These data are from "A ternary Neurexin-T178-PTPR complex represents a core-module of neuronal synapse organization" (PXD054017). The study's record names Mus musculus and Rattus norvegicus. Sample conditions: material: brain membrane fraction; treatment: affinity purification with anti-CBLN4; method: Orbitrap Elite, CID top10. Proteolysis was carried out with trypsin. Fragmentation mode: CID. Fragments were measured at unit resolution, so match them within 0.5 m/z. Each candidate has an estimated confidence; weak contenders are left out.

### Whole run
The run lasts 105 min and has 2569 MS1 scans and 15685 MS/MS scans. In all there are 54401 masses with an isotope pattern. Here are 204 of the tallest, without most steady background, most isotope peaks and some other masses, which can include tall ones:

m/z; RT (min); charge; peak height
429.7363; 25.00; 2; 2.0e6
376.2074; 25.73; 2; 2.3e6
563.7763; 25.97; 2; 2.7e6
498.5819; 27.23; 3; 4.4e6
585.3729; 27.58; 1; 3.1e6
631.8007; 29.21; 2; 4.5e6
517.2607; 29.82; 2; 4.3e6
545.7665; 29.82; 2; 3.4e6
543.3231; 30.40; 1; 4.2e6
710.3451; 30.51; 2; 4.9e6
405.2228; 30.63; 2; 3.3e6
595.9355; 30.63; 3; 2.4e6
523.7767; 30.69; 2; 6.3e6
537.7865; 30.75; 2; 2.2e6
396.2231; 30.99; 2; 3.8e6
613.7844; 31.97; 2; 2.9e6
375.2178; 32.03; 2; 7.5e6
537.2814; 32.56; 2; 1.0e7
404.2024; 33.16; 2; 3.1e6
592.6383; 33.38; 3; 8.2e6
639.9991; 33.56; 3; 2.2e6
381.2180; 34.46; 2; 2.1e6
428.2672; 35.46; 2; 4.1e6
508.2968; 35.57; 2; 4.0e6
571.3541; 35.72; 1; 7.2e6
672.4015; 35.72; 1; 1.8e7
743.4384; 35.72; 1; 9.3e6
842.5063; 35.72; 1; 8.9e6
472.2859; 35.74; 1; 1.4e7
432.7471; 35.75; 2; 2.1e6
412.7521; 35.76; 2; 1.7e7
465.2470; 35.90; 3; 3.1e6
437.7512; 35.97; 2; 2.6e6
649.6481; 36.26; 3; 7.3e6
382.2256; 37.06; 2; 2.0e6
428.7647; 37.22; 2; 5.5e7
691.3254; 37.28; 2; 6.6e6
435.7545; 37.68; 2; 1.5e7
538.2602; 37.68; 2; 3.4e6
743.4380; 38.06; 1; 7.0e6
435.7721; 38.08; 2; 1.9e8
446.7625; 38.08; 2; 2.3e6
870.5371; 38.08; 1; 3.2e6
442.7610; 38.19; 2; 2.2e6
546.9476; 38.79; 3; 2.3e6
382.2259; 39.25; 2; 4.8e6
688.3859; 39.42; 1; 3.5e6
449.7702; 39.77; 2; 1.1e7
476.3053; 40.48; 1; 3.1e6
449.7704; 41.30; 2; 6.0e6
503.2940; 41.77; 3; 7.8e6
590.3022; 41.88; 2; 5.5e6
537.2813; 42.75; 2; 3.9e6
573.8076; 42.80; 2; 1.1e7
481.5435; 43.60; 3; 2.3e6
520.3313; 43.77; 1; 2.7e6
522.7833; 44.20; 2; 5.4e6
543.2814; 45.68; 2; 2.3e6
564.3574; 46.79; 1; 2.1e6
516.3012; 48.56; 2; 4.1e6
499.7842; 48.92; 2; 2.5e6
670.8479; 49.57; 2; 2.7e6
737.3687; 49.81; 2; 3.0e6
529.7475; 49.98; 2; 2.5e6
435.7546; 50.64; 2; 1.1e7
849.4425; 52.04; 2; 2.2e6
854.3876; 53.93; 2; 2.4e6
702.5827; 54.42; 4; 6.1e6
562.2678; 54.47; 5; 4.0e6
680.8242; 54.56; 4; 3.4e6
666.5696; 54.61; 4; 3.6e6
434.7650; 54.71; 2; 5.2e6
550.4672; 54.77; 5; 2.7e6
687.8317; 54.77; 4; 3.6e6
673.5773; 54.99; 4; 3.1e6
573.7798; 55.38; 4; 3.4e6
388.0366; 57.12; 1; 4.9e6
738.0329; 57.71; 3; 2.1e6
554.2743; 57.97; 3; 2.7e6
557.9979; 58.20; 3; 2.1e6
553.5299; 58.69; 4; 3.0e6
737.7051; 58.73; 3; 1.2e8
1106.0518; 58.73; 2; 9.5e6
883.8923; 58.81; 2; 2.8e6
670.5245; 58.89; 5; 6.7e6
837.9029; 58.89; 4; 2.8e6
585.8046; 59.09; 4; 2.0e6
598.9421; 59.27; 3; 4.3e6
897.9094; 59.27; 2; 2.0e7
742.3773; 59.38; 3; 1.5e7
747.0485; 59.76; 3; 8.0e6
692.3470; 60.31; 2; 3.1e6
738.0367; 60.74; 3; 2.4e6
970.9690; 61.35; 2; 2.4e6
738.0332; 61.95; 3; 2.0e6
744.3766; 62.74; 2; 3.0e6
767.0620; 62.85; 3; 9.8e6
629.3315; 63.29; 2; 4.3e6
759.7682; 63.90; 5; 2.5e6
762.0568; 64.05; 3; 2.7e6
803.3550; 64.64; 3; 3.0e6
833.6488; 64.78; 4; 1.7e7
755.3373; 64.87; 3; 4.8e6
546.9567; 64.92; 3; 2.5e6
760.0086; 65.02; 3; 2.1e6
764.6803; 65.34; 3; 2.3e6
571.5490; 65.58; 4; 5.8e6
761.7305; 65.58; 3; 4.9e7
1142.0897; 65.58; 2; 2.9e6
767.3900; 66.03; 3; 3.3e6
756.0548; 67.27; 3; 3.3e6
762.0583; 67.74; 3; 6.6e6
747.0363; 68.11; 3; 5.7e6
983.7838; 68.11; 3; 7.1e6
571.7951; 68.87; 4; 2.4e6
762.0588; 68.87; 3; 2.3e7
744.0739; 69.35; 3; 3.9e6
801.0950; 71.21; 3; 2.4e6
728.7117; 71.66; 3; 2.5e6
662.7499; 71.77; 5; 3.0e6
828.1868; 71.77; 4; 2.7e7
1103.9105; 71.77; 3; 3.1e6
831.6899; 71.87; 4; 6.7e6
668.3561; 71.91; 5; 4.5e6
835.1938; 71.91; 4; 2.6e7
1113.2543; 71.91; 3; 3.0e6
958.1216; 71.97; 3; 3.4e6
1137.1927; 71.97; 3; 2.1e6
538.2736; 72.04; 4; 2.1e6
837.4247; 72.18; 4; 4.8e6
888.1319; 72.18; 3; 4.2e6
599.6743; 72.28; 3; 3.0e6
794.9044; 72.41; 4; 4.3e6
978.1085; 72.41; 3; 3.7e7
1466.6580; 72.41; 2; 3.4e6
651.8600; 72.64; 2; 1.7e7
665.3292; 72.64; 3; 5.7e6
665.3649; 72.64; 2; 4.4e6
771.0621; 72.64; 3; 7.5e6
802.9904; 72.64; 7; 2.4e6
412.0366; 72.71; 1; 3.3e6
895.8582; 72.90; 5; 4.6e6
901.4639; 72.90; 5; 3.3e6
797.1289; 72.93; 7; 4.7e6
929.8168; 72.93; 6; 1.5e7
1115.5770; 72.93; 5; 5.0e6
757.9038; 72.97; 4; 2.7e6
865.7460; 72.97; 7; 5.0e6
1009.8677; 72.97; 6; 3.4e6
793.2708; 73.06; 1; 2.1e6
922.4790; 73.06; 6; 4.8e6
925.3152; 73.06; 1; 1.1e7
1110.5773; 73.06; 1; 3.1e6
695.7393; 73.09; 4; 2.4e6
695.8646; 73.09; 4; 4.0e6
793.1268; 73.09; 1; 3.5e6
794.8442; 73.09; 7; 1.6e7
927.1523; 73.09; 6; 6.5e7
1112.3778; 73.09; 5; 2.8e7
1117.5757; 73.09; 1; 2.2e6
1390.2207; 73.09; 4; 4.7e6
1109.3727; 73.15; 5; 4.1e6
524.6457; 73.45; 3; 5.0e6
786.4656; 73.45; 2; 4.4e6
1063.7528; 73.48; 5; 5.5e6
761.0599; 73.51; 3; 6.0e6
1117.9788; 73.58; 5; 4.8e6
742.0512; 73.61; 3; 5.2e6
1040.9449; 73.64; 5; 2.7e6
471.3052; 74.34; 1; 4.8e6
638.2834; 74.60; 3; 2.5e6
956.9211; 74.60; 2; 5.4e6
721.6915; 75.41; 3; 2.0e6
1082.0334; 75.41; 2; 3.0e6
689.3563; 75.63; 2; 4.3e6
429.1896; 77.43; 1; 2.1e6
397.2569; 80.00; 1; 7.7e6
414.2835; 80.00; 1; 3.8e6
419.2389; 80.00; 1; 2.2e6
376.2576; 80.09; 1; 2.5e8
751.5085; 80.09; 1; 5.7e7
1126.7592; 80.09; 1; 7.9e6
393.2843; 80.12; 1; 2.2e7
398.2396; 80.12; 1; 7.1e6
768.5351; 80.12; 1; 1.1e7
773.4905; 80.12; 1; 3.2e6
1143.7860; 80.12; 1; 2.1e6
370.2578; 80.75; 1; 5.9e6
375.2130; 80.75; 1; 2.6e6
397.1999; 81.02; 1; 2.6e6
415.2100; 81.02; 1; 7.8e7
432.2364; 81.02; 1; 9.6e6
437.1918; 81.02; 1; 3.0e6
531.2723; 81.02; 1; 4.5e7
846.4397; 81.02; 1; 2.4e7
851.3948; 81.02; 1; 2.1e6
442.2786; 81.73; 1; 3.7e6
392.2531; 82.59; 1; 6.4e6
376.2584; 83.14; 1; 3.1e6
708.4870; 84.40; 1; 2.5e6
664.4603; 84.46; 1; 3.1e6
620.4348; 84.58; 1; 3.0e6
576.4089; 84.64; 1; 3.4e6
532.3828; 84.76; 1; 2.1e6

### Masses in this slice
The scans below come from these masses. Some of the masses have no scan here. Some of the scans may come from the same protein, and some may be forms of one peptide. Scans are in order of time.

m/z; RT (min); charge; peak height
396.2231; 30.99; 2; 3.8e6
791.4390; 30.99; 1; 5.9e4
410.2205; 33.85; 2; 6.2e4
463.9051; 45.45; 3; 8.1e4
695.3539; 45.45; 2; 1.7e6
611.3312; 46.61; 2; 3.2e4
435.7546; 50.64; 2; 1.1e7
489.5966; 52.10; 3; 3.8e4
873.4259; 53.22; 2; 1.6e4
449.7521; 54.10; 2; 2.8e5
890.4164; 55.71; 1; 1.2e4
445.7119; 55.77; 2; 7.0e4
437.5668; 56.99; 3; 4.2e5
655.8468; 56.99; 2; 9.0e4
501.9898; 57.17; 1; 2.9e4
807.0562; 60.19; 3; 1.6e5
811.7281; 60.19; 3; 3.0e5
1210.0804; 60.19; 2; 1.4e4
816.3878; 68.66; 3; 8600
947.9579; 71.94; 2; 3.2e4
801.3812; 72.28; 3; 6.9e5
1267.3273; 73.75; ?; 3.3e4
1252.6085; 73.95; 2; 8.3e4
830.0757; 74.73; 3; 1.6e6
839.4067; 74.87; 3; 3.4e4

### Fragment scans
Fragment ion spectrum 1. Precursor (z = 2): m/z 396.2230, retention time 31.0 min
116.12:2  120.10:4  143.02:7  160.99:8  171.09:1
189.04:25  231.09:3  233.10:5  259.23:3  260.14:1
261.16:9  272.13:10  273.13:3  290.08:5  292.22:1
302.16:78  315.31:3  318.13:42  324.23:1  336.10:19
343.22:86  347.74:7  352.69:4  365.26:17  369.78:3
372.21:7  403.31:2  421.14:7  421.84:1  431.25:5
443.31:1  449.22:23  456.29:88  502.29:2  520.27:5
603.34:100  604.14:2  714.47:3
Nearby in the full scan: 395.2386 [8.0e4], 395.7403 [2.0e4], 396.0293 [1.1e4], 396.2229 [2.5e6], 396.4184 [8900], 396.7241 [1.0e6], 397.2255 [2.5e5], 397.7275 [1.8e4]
Labelled peaks: 272.13 is y2 +PR | 343.22 is y3 +A | 456.29 is y4 +I | 603.34 is y5 +F | 302.16 is y5++ | 352.69 is y6++ +T | 189.04 is b2 +ST | 336.10 is b3 +F | 449.22 is b4 +I | 520.27 is b5 +A | 171.09 is b2-H2O | 318.13 is b3-H2O | 431.25 is b4-H2O | 502.29 is b5-H2O | 160.99 is a2 | 120.10 is immonium F
Interpretation: STFIAPR
Confidence in the match: 99%

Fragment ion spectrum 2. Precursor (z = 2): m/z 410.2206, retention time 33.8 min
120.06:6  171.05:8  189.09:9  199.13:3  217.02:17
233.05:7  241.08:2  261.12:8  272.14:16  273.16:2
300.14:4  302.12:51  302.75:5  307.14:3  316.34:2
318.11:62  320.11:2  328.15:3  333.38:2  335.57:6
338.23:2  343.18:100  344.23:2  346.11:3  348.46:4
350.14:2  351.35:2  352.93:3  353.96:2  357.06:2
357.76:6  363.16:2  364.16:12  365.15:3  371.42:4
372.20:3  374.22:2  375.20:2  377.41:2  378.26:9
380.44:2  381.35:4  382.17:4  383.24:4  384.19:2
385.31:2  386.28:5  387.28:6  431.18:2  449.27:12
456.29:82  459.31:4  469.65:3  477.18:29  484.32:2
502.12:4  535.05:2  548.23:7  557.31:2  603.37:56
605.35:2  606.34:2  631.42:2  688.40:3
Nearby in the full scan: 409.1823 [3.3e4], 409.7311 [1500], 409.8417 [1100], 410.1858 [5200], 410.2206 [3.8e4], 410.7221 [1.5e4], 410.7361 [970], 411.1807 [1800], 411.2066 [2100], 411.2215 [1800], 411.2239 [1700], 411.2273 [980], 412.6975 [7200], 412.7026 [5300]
Labelled peaks: 272.14 is y2 +PR | 343.18 is y3 +A | 456.29 is y4 +I | 603.37 is y5 +F | 302.12 is y5++ | 217.02 is b2 +S(+27.99)T | 364.16 is b3 +F | 477.18 is b4 +I | 548.23 is b5 +A | 199.13 is b2-H2O | 346.11 is b3-H2O | 189.09 is a2 | 449.27 is a4 | 120.06 is immonium F | 365.15 is b3 isotope
Interpretation: S(+27.99)TFIAPR
Confidence in the match: 40%
Lower-ranked matches: (+27.99)-STFIAPR [35%]; ST(+27.99)FIAPR [10%]
The doubt is over which residue is modified.

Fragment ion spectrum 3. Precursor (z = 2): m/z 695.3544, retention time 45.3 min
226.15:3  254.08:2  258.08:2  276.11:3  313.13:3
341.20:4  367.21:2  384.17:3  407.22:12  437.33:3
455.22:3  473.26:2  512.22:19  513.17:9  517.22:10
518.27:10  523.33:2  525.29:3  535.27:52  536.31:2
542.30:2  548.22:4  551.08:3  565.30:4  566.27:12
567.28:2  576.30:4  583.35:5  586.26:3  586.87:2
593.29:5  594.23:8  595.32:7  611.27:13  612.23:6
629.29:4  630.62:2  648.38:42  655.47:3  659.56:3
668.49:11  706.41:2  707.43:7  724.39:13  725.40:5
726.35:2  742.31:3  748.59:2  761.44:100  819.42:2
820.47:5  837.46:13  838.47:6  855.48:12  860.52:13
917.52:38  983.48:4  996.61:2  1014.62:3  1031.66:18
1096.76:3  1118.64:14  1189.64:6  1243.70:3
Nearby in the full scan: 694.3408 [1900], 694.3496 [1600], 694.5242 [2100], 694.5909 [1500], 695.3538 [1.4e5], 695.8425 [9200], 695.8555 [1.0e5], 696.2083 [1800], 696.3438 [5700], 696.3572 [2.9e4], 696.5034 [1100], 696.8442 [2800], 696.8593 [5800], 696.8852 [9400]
Labelled peaks: 276.11 is y2 +EK | 407.22 is y3 +M | 535.27 is y4 +Q | 648.38 is y5 +I | 761.44 is y6 +L | 860.52 is y7 +V | 917.52 is y8 +G | 1031.66 is y9 +N | 1118.64 is y10 +S | 1189.64 is y11 +A | 473.26 is b5 | 629.29 is b7 +GV | 742.31 is b8 +L | 855.48 is b9 +I | 983.48 is b10 +Q | 517.22 is y4-H2O | 1014.62 is y9-NH3 | 254.08 is b3-H2O | 341.20 is b4-H2O | 455.22 is b5-H2O | 512.22 is b6-H2O | 611.27 is b7-H2O | 724.39 is b8-H2O | 837.46 is b9-H2O | 536.31 is y4 isotope
Interpretation: EAASNGVLIQMEK
Confidence in the match: 99%

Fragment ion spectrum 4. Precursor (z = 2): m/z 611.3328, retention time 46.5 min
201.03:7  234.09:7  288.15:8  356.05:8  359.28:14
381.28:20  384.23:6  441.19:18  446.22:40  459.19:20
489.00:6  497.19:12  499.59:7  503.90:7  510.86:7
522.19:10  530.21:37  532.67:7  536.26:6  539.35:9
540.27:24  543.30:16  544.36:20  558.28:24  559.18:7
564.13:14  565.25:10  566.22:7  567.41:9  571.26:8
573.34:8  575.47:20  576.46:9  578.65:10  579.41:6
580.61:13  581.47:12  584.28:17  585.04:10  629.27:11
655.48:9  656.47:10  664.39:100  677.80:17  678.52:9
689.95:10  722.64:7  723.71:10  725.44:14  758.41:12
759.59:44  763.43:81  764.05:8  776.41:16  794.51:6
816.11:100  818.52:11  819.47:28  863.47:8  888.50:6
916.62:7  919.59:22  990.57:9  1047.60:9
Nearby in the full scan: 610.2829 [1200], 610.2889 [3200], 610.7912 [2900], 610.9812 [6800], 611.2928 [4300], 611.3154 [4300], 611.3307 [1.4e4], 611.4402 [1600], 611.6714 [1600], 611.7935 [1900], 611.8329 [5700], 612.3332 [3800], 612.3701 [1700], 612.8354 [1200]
Labelled peaks: 288.15 is y2 +IR | 359.28 is y3 +A | 446.22 is y4 +S | 664.39 is y6 +AF | 763.43 is y7 +V | 919.59 is y8 +K(+27.99) | 990.57 is y9 +A | 539.35 is y10++ +S | 459.19 is b5 | 558.28 is b6 +V | 629.27 is b7 +A | 776.41 is b8 +F | 863.47 is b9 +S | 1047.60 is b11 +AI | 441.19 is b5-H2O | 540.27 is b6-H2O | 758.41 is b8-H2O | 559.18 is b6 isotope
Interpretation: SGSAK(+27.99)VAFSAIR
Confidence in the match: 90%

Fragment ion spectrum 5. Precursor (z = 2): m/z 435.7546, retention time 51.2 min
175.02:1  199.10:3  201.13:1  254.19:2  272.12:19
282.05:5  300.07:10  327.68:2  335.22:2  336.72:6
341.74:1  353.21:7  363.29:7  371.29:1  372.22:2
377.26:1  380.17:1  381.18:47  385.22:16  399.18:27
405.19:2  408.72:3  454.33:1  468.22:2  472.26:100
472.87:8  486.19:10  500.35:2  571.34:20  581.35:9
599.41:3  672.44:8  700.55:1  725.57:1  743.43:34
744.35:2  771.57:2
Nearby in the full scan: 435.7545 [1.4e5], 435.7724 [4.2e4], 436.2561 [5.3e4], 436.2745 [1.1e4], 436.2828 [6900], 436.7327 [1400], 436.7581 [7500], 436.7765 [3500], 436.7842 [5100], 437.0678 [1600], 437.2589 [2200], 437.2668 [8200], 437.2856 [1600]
Labelled peaks: 272.12 is y2 +PR | 385.22 is y3 +L | 472.26 is y4 +S | 399.18 is b4 | 486.19 is b5 +S | 599.41 is b6 +L | 254.19 is y2-H2O | 381.18 is b4-H2O | 468.22 is b5-H2O | 581.35 is b6-H2O | 571.34 is a6
Interpretation: AVVESLPR
Confidence in the match: 50%
Lower-ranked matches: AVEVSLPR [45%]
Two adjacent residues could be the other way round.

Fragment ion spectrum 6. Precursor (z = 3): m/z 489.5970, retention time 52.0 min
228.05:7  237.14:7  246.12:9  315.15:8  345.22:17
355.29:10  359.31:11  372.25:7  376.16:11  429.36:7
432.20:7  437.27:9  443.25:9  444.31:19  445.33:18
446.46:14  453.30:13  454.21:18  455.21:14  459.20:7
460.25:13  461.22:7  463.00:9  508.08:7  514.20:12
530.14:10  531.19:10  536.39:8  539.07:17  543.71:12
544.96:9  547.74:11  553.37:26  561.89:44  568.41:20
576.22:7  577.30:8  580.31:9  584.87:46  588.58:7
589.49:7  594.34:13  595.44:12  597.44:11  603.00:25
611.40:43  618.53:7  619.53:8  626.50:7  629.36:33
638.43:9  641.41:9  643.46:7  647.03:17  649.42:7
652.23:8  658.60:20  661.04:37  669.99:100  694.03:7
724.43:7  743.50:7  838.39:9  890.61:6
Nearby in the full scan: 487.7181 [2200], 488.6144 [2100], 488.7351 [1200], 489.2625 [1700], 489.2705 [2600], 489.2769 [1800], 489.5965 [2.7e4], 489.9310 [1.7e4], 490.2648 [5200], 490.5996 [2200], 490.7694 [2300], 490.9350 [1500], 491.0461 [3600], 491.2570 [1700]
Labelled peaks: 246.12 is y2 +VK | 345.22 is y3 +V | 629.36 is y5 +FH | 315.15 is y5++ | 743.50 is y6 +N | 372.25 is y6++ | 890.61 is y7 +F | 584.87 is y9++ +YS(+27.99) | 641.41 is y10++ +I | 669.99 is y11++ +G | 577.30 is b5 | 724.43 is b6 +F | 838.39 is b7 +N | 561.89 is b9++ +FH | 661.04 is b11++ +VV | 444.31 is b4-H2O | 611.40 is b10++ or y5-H2O
Interpretation: KGIYS(+27.99)FNFHVVK
Confidence in the match: 90%

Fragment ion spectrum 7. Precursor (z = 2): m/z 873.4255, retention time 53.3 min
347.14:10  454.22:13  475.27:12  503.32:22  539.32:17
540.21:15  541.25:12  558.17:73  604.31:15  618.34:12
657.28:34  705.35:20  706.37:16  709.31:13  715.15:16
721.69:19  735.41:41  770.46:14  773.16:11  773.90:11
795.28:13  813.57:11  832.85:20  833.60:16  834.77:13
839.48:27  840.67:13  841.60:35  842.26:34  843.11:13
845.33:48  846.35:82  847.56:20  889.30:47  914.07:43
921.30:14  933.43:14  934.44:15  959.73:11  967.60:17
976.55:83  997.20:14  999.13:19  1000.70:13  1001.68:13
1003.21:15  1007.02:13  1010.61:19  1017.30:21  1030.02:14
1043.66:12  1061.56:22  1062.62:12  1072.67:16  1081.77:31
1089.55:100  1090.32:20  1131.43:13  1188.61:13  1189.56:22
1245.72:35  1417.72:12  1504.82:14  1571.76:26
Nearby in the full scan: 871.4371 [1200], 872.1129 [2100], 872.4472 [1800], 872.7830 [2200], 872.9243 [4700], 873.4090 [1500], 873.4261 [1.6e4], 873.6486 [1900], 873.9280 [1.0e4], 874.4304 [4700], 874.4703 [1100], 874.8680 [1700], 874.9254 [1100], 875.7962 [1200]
Labelled peaks: 347.14 is y3 +GDR | 475.27 is y4 +K | 604.31 is y5 +E | 735.41 is y6 +M | 976.55 is y8 +IQ | 1089.55 is y9 +L | 1188.61 is y10 +V | 1245.72 is y11 +G | 558.17 is b6 | 657.28 is b7 +V | 770.46 is b8 +L | 1571.76 is b15 | 846.35 is y7-NH3
Interpretation: (+27.99)-EAASNGVLIQMEKGDR
Confidence in the match: 60%
Lower-ranked matches: EAAS(+27.99)NGVLIQMEKGDR [20%]
The doubt is over which residue is modified.

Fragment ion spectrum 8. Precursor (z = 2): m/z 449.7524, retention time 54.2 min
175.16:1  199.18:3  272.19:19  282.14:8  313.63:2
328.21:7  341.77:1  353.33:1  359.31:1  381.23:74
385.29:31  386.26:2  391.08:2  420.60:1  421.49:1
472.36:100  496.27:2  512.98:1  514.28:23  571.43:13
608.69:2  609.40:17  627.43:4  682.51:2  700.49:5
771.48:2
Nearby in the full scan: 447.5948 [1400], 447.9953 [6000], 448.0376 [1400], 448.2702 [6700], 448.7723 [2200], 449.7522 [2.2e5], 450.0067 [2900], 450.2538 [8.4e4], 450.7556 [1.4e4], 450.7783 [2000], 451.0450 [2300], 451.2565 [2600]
Labelled peaks: 175.16 is y1 +R | 272.19 is y2 +P | 385.29 is y3 +L | 472.36 is y4 +S | 700.49 is y6 +VE | 199.18 is b2 +(+27.99)-AV | 514.28 is b5 +VES | 627.43 is b6 +L | 496.27 is b5-H2O | 609.40 is b6-H2O | 386.26 is y3 isotope
Interpretation: (+27.99)-AVVESLPR
Confidence in the match: 60%
Lower-ranked matches: (+27.99)-AVEVSLPR [25%]
Two adjacent residues could be the other way round.

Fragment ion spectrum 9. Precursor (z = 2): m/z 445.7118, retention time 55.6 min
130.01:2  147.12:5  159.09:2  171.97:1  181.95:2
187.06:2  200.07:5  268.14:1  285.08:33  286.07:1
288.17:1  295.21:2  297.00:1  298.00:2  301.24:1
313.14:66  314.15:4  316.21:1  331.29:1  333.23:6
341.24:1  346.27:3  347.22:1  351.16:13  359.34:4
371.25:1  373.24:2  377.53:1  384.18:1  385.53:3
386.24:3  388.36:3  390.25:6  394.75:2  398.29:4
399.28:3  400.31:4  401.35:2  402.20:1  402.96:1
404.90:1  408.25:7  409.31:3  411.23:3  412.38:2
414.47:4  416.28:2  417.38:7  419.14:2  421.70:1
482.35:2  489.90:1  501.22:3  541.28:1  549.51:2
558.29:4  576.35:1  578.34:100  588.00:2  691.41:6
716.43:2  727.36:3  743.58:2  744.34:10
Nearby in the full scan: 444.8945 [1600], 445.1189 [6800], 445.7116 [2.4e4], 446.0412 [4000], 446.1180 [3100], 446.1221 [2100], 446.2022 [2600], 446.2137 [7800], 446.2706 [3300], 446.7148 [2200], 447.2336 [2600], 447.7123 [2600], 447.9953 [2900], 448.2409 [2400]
Labelled peaks: 147.12 is y1 +K | 333.23 is y2 +W | 390.25 is y3 +G | 578.34 is y5 +MG | 691.41 is y6 +L | 346.27 is y6++ | 200.07 is b2 +(+27.99)-GN | 313.14 is b3 +L | 501.22 is b5 +MG | 558.29 is b6 +G | 744.34 is b7 +W | 373.24 is y3-NH3 | 727.36 is b7-NH3 | 285.08 is a3 | 159.09 is immonium W
Interpretation: (+27.99)-GNLMGGWK
Confidence in the match: 85%

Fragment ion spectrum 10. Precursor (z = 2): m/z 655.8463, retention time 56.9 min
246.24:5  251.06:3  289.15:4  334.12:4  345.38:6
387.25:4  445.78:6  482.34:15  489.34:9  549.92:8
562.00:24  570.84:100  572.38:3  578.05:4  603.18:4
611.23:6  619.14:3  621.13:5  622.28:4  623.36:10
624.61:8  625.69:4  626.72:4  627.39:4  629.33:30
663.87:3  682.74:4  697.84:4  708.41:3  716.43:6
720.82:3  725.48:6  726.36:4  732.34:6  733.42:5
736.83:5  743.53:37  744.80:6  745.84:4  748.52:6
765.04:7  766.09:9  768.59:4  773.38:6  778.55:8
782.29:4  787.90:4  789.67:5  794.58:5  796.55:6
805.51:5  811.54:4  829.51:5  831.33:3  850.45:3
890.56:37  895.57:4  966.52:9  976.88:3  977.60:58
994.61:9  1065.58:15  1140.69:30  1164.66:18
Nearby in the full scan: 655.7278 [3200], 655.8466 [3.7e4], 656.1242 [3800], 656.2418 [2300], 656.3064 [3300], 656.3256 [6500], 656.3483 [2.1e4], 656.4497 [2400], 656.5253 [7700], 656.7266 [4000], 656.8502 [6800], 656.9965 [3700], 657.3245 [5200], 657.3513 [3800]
Relative to scan 6, the neutral mass is about 156.09 Da lighter. Shared peaks include scan 6's y2, y3, y5, y6 and y7.
Labelled peaks: 246.24 is y2 +VK | 345.38 is y3 +V | 482.34 is y4 +H | 629.33 is y5 +F | 743.53 is y6 +N | 890.56 is y7 +F | 445.78 is y7++ | 977.60 is y8 +S | 489.34 is y8++ | 1140.69 is y9 +Y | 570.84 is y9++ | 627.39 is y10++ +I | 829.51 is b7 | 966.52 is b8 +H | 1065.58 is b9 +V | 1164.66 is b10 +V | 725.48 is y6-H2O | 562.00 is y9-H2O++ | 811.54 is b7-H2O
Interpretation: GIYSFNFHVVK
Confidence in the match: 99%

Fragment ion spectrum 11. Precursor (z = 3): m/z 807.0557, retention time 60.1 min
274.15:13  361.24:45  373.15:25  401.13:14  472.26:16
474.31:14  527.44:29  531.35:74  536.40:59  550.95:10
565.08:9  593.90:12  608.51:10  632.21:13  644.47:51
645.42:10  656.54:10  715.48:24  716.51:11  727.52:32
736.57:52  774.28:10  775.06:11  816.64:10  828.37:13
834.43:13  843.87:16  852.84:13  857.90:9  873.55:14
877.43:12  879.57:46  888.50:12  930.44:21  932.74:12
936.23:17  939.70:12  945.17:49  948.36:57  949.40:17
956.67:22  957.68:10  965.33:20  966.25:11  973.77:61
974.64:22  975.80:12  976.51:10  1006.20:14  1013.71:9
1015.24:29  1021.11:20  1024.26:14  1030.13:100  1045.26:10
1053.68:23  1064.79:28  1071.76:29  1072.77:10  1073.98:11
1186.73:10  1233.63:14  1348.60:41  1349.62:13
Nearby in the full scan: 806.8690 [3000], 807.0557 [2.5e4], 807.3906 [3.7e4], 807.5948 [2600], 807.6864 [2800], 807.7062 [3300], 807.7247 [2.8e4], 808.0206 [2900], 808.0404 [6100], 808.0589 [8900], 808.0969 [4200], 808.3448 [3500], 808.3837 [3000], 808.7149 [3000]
Labelled peaks: 361.24 is y3 +SVR | 474.31 is y4 +I | 531.35 is y5 +G | 644.47 is y6 +L | 715.48 is y7 +A | 816.64 is y8 +T | 873.55 is y9 +G | 1071.76 is y11 +PT | 536.40 is y11++ | 1186.73 is y12 +D | 593.90 is y12++ | 736.57 is y15++ +PTS | 1024.26 is y20++ | 373.15 is b3 +C(+57.02)LV | 472.26 is b4 +V | 632.21 is b5 +C(+57.02) | 834.43 is b7 +DS | 948.36 is b8 +N | 1233.63 is b11 +PTS | 1348.60 is b12 +D | 852.84 is b16++ | 888.50 is b17++ +A | 945.17 is b18++ +L | 973.77 is b19++ +G | 1030.13 is b20++ +I | 1053.68 is y11-H2O | 527.44 is y11-H2O++ | 727.52 is y15-H2O++ | 930.44 is b8-H2O | 608.51 is b11-H2O++ | 843.87 is b16-H2O++ | 879.57 is b17-H2O++ | 1021.11 is b20-H2O++ | 274.15 is b2 or y2 | 1073.98 is b21++ or y21++ | 645.42 is y6 isotope | 716.51 is y7 isotope | 949.40 is b8 isotope | 1072.77 is y11 isotope | 1349.62 is b12 isotope
Interpretation: C(+57.02)LVVC(+57.02)DSNPTSDPTGTALGISVR
Confidence in the match: 99%

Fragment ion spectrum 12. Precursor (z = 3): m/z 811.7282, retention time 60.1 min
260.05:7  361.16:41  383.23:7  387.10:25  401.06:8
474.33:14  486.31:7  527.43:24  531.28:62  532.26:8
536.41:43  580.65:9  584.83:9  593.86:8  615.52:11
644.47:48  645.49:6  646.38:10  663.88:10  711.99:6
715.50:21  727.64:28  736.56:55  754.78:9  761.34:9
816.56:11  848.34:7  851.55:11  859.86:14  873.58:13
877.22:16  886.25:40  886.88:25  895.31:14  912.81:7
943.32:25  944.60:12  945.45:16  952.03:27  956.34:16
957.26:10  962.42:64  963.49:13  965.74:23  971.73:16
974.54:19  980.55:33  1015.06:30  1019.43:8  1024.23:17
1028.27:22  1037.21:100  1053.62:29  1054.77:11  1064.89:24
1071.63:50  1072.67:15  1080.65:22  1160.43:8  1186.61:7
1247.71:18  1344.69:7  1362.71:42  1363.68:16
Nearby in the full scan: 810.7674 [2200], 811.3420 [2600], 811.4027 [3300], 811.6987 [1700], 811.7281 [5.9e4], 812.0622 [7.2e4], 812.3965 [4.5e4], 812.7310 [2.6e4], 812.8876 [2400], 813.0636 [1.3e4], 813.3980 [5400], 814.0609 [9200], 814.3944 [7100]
Relative to scan 11, the neutral mass is about 14.02 Da heavier. Recurring here: that scan's y8, y9, y11, y11++, y12, y12++, y15++ and y20++. Moved by the same mass: that scan's b3 to 387.10, b4 to 486.31, b5 to 646.38, b7 to 848.34, b8 to 962.42.
Labelled peaks: 361.16 is y3 +SVR | 474.33 is y4 +I | 531.28 is y5 +G | 644.47 is y6 +L | 715.50 is y7 +A | 816.56 is y8 +T | 873.58 is y9 +G | 974.54 is y10 +T | 1071.63 is y11 +P | 536.41 is y11++ | 1186.61 is y12 +D | 593.86 is y12++ | 736.56 is y15++ +PTS | 1024.23 is y20++ | 387.10 is b3 +C(+71.04)LV | 486.31 is b4 +V | 646.38 is b5 +C(+57.02) | 761.34 is b6 +D | 848.34 is b7 +S | 962.42 is b8 +N | 1160.43 is b10 +PT | 1362.71 is b12 +SD | 859.86 is b16++ | 895.31 is b17++ +A | 952.03 is b18++ +L | 980.55 is b19++ +G | 1037.21 is b20++ +I | 1080.65 is b21++ +S | 1053.62 is y11-H2O | 527.43 is y11-H2O++ | 584.83 is y12-H2O++ | 1015.06 is y20-H2O++ | 945.45 is b8-NH3 | 615.52 is b11-H2O++ | 1344.69 is b12-H2O | 260.05 is a2 | 532.26 is y5 isotope | 645.49 is y6 isotope | 963.49 is b8 isotope | 1054.77 is y11-H2O isotope | 1072.67 is y11 isotope | 1363.68 is b12 isotope
Interpretation: C(+71.04)LVVC(+57.02)DSNPTSDPTGTALGISVR
Confidence in the match: 70%

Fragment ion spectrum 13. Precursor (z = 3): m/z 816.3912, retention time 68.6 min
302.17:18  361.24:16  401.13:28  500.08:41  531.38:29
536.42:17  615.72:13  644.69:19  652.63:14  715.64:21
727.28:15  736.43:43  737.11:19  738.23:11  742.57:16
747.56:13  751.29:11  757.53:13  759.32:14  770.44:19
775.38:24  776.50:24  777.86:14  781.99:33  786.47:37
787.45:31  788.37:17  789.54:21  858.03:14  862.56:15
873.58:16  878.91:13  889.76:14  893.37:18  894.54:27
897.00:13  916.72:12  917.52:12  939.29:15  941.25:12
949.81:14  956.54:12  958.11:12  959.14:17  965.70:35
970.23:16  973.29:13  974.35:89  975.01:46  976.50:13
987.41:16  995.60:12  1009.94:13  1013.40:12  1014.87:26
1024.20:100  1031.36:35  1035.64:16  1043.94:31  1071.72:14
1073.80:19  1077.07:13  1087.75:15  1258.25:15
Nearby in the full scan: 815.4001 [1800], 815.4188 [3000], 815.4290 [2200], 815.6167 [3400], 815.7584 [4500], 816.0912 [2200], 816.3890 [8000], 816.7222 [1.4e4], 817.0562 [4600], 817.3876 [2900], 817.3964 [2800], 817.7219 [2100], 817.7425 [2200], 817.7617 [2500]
Compared with scan 11, the neutral mass is about 28.01 Da heavier. Recurring here: scan 11's y3, y5, y7, y9, y11, y11++, y15++ and y20++. Shifted by that mass, divided by the ion's charge: that scan's b3 to 401.13, b4 to 500.08, b7 to 862.56, b8 to 976.50, b18++ to 959.14.
Labelled peaks: 361.24 is y3 +SVR | 531.38 is y5 +GI | 715.64 is y7 +AL | 873.58 is y9 +GT | 1071.72 is y11 +PT | 536.42 is y11++ | 736.43 is y15++ | 894.54 is y18++ +DSN | 1024.20 is y20++ +VC(+57.02) | 1073.80 is y21++ +V | 302.17 is b2 +(+27.99)-C(+57.02)L | 401.13 is b3 +V | 500.08 is b4 +V | 775.38 is b6 +C(+57.02)D | 862.56 is b7 +S | 976.50 is b8 +N | 959.14 is b18++ | 987.41 is b19++ +G | 1043.94 is b20++ +I | 1087.75 is b21++ +S | 956.54 is y10-H2O | 965.70 is y19-H2O++ | 858.03 is b16-H2O++ | 974.35 is y19++ or y10
Interpretation: (+27.99)-C(+57.02)LVVC(+57.02)DSNPTSDPTGTALGISVR
Confidence in the match: 90%

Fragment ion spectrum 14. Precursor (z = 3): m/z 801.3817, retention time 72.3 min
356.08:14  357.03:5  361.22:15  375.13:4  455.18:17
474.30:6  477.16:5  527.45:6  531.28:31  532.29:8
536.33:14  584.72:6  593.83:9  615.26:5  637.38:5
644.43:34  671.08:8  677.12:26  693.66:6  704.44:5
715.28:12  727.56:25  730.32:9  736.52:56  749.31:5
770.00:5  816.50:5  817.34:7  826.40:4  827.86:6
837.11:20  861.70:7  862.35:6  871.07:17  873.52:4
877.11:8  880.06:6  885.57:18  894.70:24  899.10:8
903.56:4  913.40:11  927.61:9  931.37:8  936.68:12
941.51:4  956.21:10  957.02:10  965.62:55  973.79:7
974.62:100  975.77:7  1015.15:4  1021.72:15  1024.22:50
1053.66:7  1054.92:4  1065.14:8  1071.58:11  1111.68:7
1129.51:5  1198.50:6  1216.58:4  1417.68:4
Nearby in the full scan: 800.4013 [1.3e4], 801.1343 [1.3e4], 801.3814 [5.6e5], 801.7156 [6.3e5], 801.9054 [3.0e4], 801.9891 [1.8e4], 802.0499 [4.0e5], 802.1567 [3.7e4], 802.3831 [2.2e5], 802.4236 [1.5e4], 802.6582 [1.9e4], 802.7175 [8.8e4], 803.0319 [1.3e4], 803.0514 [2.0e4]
Labelled peaks: no assignments
Interpretation: no peptide assigned

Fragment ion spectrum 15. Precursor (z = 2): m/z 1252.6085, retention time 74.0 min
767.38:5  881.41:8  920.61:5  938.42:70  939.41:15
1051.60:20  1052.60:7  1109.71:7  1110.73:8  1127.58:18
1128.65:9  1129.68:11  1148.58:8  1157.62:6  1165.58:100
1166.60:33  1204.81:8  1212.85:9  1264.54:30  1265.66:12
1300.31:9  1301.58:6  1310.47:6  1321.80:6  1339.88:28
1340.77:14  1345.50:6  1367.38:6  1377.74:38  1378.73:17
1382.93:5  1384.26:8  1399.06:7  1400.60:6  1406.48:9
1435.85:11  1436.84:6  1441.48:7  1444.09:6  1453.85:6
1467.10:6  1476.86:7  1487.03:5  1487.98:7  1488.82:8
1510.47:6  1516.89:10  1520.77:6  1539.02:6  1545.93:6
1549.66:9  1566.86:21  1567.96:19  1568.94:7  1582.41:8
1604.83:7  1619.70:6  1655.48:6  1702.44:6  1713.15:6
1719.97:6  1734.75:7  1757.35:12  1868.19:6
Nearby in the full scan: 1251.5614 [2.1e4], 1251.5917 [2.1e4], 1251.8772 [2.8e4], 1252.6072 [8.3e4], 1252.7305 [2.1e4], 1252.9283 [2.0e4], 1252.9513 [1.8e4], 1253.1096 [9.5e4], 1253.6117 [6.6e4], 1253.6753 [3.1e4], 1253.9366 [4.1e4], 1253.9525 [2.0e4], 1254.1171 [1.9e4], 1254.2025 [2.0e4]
Labelled peaks: 881.41 is y7 | 938.42 is y8 +G | 1051.60 is y9 +I | 1165.58 is y10 +N | 1264.54 is y11 +V | 1377.74 is y12 +L | 1476.86 is y13 +V | 1604.83 is y14 +Q | 1127.58 is b9 | 1339.88 is b11 +LV | 1453.85 is b12 +N | 1566.86 is b13 +I | 1148.58 is y10-NH3 | 1109.71 is b9-H2O | 1321.80 is b11-H2O | 1435.85 is b12-H2O | 939.41 is y8 isotope | 1052.60 is y9 isotope | 1166.60 is y10 isotope | 1265.66 is y11 isotope | 1340.77 is b11 isotope | 1378.73 is y12 isotope | 1567.96 is b13 isotope
Interpretation: TM(+15.99)IIYFDQVLVNIGNNFDSER
Confidence in the match: 99%

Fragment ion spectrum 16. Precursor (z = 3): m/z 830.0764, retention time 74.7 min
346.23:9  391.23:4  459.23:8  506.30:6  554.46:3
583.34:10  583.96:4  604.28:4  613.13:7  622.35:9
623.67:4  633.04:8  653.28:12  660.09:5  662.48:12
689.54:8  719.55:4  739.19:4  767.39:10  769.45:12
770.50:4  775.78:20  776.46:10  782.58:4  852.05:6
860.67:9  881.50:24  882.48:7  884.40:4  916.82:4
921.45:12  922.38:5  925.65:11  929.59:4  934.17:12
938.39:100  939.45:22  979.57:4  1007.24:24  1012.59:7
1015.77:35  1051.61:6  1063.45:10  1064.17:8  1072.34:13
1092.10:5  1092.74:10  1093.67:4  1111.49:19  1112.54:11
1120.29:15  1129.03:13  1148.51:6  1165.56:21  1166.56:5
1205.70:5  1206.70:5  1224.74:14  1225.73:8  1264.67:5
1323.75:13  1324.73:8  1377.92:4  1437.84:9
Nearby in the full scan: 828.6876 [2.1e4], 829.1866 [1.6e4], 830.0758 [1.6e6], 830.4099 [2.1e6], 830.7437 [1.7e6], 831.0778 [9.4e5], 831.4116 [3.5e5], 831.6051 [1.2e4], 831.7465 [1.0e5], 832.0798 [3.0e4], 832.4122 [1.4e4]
Relative to scan 15, the neutral mass is about 16.00 Da lighter. Recurring here: that scan's y7, y8, y9, y10 and y11. Shifted by that mass: scan 15's b9 to 1111.49, b11 to 1323.75, b12 to 1437.84.
Labelled peaks: 391.23 is y3 +SER | 506.30 is y4 +D | 653.28 is y5 +F | 767.39 is y6 +N | 881.50 is y7 +N | 938.39 is y8 +G | 1051.61 is y9 +I | 1165.56 is y10 +N | 583.34 is y10++ | 1264.67 is y11 +V | 633.04 is y11++ | 689.54 is y12++ +L | 739.19 is y13++ +V | 860.67 is y15++ +DQ | 934.17 is y16++ +F | 1015.77 is y17++ +Y | 1072.34 is y18++ +I | 1129.03 is y19++ +I | 346.23 is b3 +TMI | 459.23 is b4 +I | 622.35 is b5 +Y | 769.45 is b6 +F | 884.40 is b7 +D | 1012.59 is b8 +Q | 1111.49 is b9 +V | 1224.74 is b10 +L | 1323.75 is b11 +V | 662.48 is b11++ | 1437.84 is b12 +N | 719.55 is b12++ | 775.78 is b13++ +I | 921.45 is y8-NH3 | 770.50 is b6 isotope | 882.48 is y7 isotope | 922.38 is y8-NH3 isotope | 939.45 is y8 isotope | 1112.54 is b9 isotope | 1166.56 is y10 isotope | 1225.73 is b10 isotope | 1324.73 is b11 isotope
Interpretation: TMIIYFDQVLVNIGNNFDSER
Confidence in the match: 99%

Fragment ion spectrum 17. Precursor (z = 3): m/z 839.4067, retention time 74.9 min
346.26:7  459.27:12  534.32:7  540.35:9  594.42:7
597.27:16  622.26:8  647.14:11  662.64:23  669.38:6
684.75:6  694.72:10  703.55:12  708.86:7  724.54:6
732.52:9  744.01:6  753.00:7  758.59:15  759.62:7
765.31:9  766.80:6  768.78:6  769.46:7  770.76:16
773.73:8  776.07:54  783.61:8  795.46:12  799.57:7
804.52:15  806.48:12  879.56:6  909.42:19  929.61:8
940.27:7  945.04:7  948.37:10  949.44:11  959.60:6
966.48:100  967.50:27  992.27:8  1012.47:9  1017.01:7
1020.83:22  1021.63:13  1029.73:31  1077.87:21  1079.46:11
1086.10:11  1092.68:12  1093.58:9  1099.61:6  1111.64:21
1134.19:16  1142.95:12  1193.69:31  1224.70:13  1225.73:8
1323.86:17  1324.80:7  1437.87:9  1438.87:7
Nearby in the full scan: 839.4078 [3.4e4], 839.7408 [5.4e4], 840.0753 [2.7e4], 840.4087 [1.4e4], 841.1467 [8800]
Compared with scan 16, this peptide measures about 27.99 Da heavier. The peaks in common include that scan's b6, b8, b9, b10, b11, b11++, b12 and b13++. Shifted by that mass: that scan's y4 to 534.32, y6 to 795.46, y7 to 909.42, y8 to 966.48, y9 to 1079.46.
Labelled peaks: 534.32 is y4 | 795.46 is y6 +NF | 909.42 is y7 +N | 966.48 is y8 +G | 1079.46 is y9 +I | 540.35 is y9++ | 1193.69 is y10 +N | 597.27 is y10++ | 647.14 is y11++ +V | 703.55 is y12++ +L | 753.00 is y13++ +V | 1029.73 is y17++ | 1086.10 is y18++ +I | 1142.95 is y19++ +I | 346.26 is b3 +TMI | 459.27 is b4 +I | 622.26 is b5 +Y | 769.46 is b6 +F | 1012.47 is b8 +DQ | 1111.64 is b9 +V | 1224.70 is b10 +L | 1323.86 is b11 +V | 662.64 is b11++ | 1437.87 is b12 +N | 776.07 is b13++ +I | 804.52 is b14++ +G | 992.27 is b17++ +NNF | 949.44 is y8-NH3 | 744.01 is y13-H2O++ | 594.42 is a5 | 948.37 is y16++ or y8-H2O | 967.50 is y8 isotope | 1225.73 is b10 isotope | 1324.80 is b11 isotope | 1438.87 is b12 isotope
Interpretation: TMIIYFDQVLVNIGNNFDS(+27.99)ER
Confidence in the match: 85%

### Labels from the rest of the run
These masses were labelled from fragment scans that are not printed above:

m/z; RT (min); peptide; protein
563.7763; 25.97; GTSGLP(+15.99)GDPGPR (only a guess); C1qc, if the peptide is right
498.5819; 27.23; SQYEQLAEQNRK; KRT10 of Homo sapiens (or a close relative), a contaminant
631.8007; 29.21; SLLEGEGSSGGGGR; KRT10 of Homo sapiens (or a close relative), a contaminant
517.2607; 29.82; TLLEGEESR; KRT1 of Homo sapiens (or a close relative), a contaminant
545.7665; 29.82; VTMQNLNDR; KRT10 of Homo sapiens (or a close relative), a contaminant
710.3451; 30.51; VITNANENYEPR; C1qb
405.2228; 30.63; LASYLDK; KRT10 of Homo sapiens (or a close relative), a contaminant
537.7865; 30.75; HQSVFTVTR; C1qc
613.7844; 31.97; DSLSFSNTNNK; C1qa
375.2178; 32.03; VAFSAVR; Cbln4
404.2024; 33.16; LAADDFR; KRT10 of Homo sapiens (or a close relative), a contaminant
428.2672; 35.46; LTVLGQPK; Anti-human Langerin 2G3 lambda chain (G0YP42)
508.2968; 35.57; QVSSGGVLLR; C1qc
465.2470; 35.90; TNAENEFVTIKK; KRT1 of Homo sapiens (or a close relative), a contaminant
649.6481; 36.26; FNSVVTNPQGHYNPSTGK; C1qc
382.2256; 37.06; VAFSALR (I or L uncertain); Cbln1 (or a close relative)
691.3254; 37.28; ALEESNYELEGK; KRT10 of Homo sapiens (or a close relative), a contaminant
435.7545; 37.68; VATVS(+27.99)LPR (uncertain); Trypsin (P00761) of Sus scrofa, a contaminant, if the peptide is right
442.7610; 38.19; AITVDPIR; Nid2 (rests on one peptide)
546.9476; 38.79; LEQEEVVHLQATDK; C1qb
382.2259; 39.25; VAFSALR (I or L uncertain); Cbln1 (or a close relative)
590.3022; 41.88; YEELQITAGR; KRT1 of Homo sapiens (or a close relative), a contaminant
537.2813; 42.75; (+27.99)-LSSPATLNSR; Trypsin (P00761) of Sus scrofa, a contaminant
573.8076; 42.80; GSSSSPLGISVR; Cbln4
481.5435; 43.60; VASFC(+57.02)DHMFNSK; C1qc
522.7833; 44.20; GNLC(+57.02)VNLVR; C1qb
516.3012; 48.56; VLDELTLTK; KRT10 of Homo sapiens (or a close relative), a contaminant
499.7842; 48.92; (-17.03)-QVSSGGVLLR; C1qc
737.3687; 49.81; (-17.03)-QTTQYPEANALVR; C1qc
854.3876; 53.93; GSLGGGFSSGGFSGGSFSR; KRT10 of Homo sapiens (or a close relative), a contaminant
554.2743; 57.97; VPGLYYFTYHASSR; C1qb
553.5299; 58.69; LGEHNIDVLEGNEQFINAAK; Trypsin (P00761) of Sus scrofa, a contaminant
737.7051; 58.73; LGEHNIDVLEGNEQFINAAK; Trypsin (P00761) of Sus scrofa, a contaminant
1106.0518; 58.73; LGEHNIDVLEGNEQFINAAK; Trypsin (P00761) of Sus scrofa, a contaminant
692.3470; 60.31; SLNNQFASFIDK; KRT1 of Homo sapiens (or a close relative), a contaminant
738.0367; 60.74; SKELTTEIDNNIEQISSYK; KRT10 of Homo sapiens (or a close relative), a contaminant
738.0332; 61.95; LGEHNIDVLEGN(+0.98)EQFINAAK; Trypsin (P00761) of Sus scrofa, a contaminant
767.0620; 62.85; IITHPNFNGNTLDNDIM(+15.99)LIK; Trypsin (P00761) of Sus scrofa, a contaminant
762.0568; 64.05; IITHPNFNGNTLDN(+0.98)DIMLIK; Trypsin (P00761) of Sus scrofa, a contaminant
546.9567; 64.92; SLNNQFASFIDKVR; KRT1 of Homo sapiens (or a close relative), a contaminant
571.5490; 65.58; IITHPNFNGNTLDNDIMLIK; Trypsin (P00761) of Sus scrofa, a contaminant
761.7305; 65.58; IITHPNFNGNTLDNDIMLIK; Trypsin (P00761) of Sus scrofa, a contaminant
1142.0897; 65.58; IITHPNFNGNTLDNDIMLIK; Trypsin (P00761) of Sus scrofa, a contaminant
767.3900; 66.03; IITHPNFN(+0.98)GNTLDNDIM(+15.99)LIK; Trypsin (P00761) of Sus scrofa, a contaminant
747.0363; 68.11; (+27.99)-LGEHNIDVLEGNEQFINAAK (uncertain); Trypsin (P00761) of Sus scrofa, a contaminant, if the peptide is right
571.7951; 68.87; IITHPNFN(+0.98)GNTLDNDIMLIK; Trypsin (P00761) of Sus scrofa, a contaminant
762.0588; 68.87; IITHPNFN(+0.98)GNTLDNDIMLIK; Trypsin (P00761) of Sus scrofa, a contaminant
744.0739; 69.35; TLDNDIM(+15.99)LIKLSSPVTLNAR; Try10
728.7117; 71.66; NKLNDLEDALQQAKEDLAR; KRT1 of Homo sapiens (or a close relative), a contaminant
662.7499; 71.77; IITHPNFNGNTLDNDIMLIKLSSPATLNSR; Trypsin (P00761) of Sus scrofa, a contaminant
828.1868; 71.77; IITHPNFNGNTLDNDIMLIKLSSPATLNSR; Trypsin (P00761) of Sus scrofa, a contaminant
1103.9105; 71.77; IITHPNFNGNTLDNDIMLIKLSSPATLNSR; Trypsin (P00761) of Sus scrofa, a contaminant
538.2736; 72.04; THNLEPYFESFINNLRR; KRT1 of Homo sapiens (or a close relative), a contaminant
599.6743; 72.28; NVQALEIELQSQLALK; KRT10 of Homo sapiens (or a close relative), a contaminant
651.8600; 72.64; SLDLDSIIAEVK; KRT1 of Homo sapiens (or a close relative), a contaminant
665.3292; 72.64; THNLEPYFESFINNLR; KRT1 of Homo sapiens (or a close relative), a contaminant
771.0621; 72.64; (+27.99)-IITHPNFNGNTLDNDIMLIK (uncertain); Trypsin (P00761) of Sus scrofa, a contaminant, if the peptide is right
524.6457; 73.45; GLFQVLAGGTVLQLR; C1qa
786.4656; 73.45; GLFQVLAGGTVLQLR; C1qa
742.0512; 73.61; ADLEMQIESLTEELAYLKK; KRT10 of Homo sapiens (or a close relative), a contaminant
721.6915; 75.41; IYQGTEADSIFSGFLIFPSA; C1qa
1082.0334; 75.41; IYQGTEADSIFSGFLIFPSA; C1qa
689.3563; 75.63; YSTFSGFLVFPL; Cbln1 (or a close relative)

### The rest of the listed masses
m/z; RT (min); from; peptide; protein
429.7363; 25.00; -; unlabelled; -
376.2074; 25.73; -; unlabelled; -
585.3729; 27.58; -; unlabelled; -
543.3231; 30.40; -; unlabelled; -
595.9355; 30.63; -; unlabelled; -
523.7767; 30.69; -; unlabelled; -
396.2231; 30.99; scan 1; STFIAPR; Cbln1
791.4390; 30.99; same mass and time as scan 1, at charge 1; STFIAPR; Cbln1
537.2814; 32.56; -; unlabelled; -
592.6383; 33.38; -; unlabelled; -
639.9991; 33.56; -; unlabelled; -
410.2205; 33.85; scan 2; S(+27.99)TFIAPR (site uncertain); Cbln1
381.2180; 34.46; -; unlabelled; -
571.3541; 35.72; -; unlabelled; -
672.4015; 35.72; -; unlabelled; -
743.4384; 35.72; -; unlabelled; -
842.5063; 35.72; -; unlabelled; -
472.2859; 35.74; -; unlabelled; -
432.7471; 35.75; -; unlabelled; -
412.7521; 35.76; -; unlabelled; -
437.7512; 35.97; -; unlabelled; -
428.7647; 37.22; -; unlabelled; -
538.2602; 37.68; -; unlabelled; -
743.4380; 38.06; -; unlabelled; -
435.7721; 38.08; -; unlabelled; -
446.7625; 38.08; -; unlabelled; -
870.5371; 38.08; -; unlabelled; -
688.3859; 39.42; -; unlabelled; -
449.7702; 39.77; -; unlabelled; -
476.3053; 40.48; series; probably a PEG-type polymer or detergent, in a series with steps of C2H4O; -
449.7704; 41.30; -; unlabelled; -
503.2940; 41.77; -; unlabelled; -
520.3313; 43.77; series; probably a PEG-type polymer or detergent, in a series with steps of C2H4O; -
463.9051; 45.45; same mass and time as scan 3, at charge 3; EAASNGVLIQMEK; Cbln1
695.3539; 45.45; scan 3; EAASNGVLIQMEK; Cbln1
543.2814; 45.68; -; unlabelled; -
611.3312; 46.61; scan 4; SGSAK(+27.99)VAFSAIR; Cbln1
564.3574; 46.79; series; probably a PEG-type polymer or detergent, in a series with steps of C2H4O; -
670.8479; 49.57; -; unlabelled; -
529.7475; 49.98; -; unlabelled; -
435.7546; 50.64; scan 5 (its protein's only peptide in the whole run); AVVESLPR (uncertain); Rnf181, if the peptide is right (rests on one peptide)
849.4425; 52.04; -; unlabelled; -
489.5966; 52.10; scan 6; KGIYS(+27.99)FNFHVVK; Cbln1
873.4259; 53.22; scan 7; (+27.99)-EAASNGVLIQMEKGDR (uncertain); Cbln1, if the peptide is right
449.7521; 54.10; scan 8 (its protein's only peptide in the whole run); (+27.99)-AVVESLPR (uncertain); Rnf181, if the peptide is right (rests on one peptide)
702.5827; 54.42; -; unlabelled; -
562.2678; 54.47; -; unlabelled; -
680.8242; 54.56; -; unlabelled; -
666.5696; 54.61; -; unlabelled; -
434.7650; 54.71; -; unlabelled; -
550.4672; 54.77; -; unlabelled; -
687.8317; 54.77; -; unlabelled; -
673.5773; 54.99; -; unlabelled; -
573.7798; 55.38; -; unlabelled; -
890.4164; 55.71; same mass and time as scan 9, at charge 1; (+27.99)-GNLMGGWK; Cbln1 (or a close relative)
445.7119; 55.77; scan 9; (+27.99)-GNLMGGWK; Cbln1 (or a close relative)
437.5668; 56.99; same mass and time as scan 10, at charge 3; GIYSFNFHVVK; Cbln1
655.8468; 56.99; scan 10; GIYSFNFHVVK; Cbln1
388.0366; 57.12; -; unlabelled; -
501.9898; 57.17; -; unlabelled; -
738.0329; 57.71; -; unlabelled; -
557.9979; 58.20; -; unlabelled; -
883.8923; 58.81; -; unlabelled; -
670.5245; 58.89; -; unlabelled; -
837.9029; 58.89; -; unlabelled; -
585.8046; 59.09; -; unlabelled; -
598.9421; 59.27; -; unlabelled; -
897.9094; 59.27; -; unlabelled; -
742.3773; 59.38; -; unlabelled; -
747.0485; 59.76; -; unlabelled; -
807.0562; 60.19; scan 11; C(+57.02)LVVC(+57.02)DSNPTSDPTGTALGISVR; Cbln1
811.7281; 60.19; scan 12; C(+71.04)LVVC(+57.02)DSNPTSDPTGTALGISVR (uncertain); Cbln1, if the peptide is right
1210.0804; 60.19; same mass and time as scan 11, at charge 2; C(+57.02)LVVC(+57.02)DSNPTSDPTGTALGISVR; Cbln1
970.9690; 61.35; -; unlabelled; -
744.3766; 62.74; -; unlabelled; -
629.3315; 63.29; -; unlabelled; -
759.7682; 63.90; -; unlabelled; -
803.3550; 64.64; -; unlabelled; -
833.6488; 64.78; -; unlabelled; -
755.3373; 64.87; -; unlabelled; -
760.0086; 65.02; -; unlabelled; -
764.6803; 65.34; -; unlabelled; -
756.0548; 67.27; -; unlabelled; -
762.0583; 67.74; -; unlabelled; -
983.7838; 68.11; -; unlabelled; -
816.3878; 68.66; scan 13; (+27.99)-C(+57.02)LVVC(+57.02)DSNPTSDPTGTALGISVR; Cbln1
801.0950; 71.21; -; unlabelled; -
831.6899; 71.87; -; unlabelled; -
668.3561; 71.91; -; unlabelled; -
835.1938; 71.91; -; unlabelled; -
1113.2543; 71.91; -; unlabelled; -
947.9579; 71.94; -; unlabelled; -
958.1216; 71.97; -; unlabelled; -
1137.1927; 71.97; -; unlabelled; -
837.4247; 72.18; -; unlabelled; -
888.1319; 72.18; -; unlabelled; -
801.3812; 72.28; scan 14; unlabelled; -
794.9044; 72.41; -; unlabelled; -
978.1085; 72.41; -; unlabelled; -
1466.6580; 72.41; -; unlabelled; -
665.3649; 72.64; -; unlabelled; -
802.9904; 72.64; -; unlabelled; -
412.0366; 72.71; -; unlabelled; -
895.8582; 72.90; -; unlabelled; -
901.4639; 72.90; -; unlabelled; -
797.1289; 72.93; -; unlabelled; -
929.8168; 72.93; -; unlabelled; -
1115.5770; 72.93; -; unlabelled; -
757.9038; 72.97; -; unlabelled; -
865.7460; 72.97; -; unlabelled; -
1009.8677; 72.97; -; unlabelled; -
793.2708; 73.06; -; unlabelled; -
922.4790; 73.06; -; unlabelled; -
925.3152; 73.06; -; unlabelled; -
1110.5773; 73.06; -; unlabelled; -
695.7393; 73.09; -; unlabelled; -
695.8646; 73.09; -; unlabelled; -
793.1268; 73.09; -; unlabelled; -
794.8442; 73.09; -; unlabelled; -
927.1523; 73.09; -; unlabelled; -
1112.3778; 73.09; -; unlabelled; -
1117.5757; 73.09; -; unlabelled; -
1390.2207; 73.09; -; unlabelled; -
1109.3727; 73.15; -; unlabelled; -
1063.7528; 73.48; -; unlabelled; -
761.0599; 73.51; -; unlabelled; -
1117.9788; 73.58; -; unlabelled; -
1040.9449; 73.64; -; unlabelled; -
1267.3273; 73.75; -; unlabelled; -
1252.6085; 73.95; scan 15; TM(+15.99)IIYFDQVLVNIGNNFDSER; Cbln1
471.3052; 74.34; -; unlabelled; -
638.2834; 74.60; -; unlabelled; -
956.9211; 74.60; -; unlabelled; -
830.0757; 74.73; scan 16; TMIIYFDQVLVNIGNNFDSER; Cbln1
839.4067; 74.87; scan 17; TMIIYFDQVLVNIGNNFDS(+27.99)ER; Cbln1
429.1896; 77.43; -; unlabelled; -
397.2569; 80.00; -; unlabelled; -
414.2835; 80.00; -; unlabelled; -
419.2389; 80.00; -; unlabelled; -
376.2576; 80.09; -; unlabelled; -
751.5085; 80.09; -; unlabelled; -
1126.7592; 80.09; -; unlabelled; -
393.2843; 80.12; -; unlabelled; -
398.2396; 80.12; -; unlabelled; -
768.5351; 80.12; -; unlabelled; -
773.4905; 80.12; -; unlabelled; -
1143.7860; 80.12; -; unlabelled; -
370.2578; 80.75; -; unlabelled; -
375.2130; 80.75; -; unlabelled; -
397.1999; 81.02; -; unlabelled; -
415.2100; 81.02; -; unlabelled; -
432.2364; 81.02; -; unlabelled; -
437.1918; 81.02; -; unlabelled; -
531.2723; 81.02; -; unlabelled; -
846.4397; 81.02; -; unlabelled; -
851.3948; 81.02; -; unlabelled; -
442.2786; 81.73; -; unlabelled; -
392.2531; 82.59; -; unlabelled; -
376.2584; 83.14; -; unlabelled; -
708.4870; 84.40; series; probably a PEG-type polymer or detergent, in a series with steps of C2H4O; -
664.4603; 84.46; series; probably a PEG-type polymer or detergent, in a series with steps of C2H4O; -
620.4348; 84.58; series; probably a PEG-type polymer or detergent, in a series with steps of C2H4O; -
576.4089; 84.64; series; probably a PEG-type polymer or detergent, in a series with steps of C2H4O; -
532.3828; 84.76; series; probably a PEG-type polymer or detergent, in a series with steps of C2H4O; -

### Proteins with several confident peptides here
- Scans 1, 2, 3, 4, 6, 9, 10, 11, 13, 15, 16 and 17: 8 peptides of Cerebellin-1 (Cbln1, Q9R171). These scans cover residues 34-68, 81-120, 151-163 and 174-181 of its 193 residues. 1 of the peptides could also come from a close relative. Scans 7 and 12 may belong here too.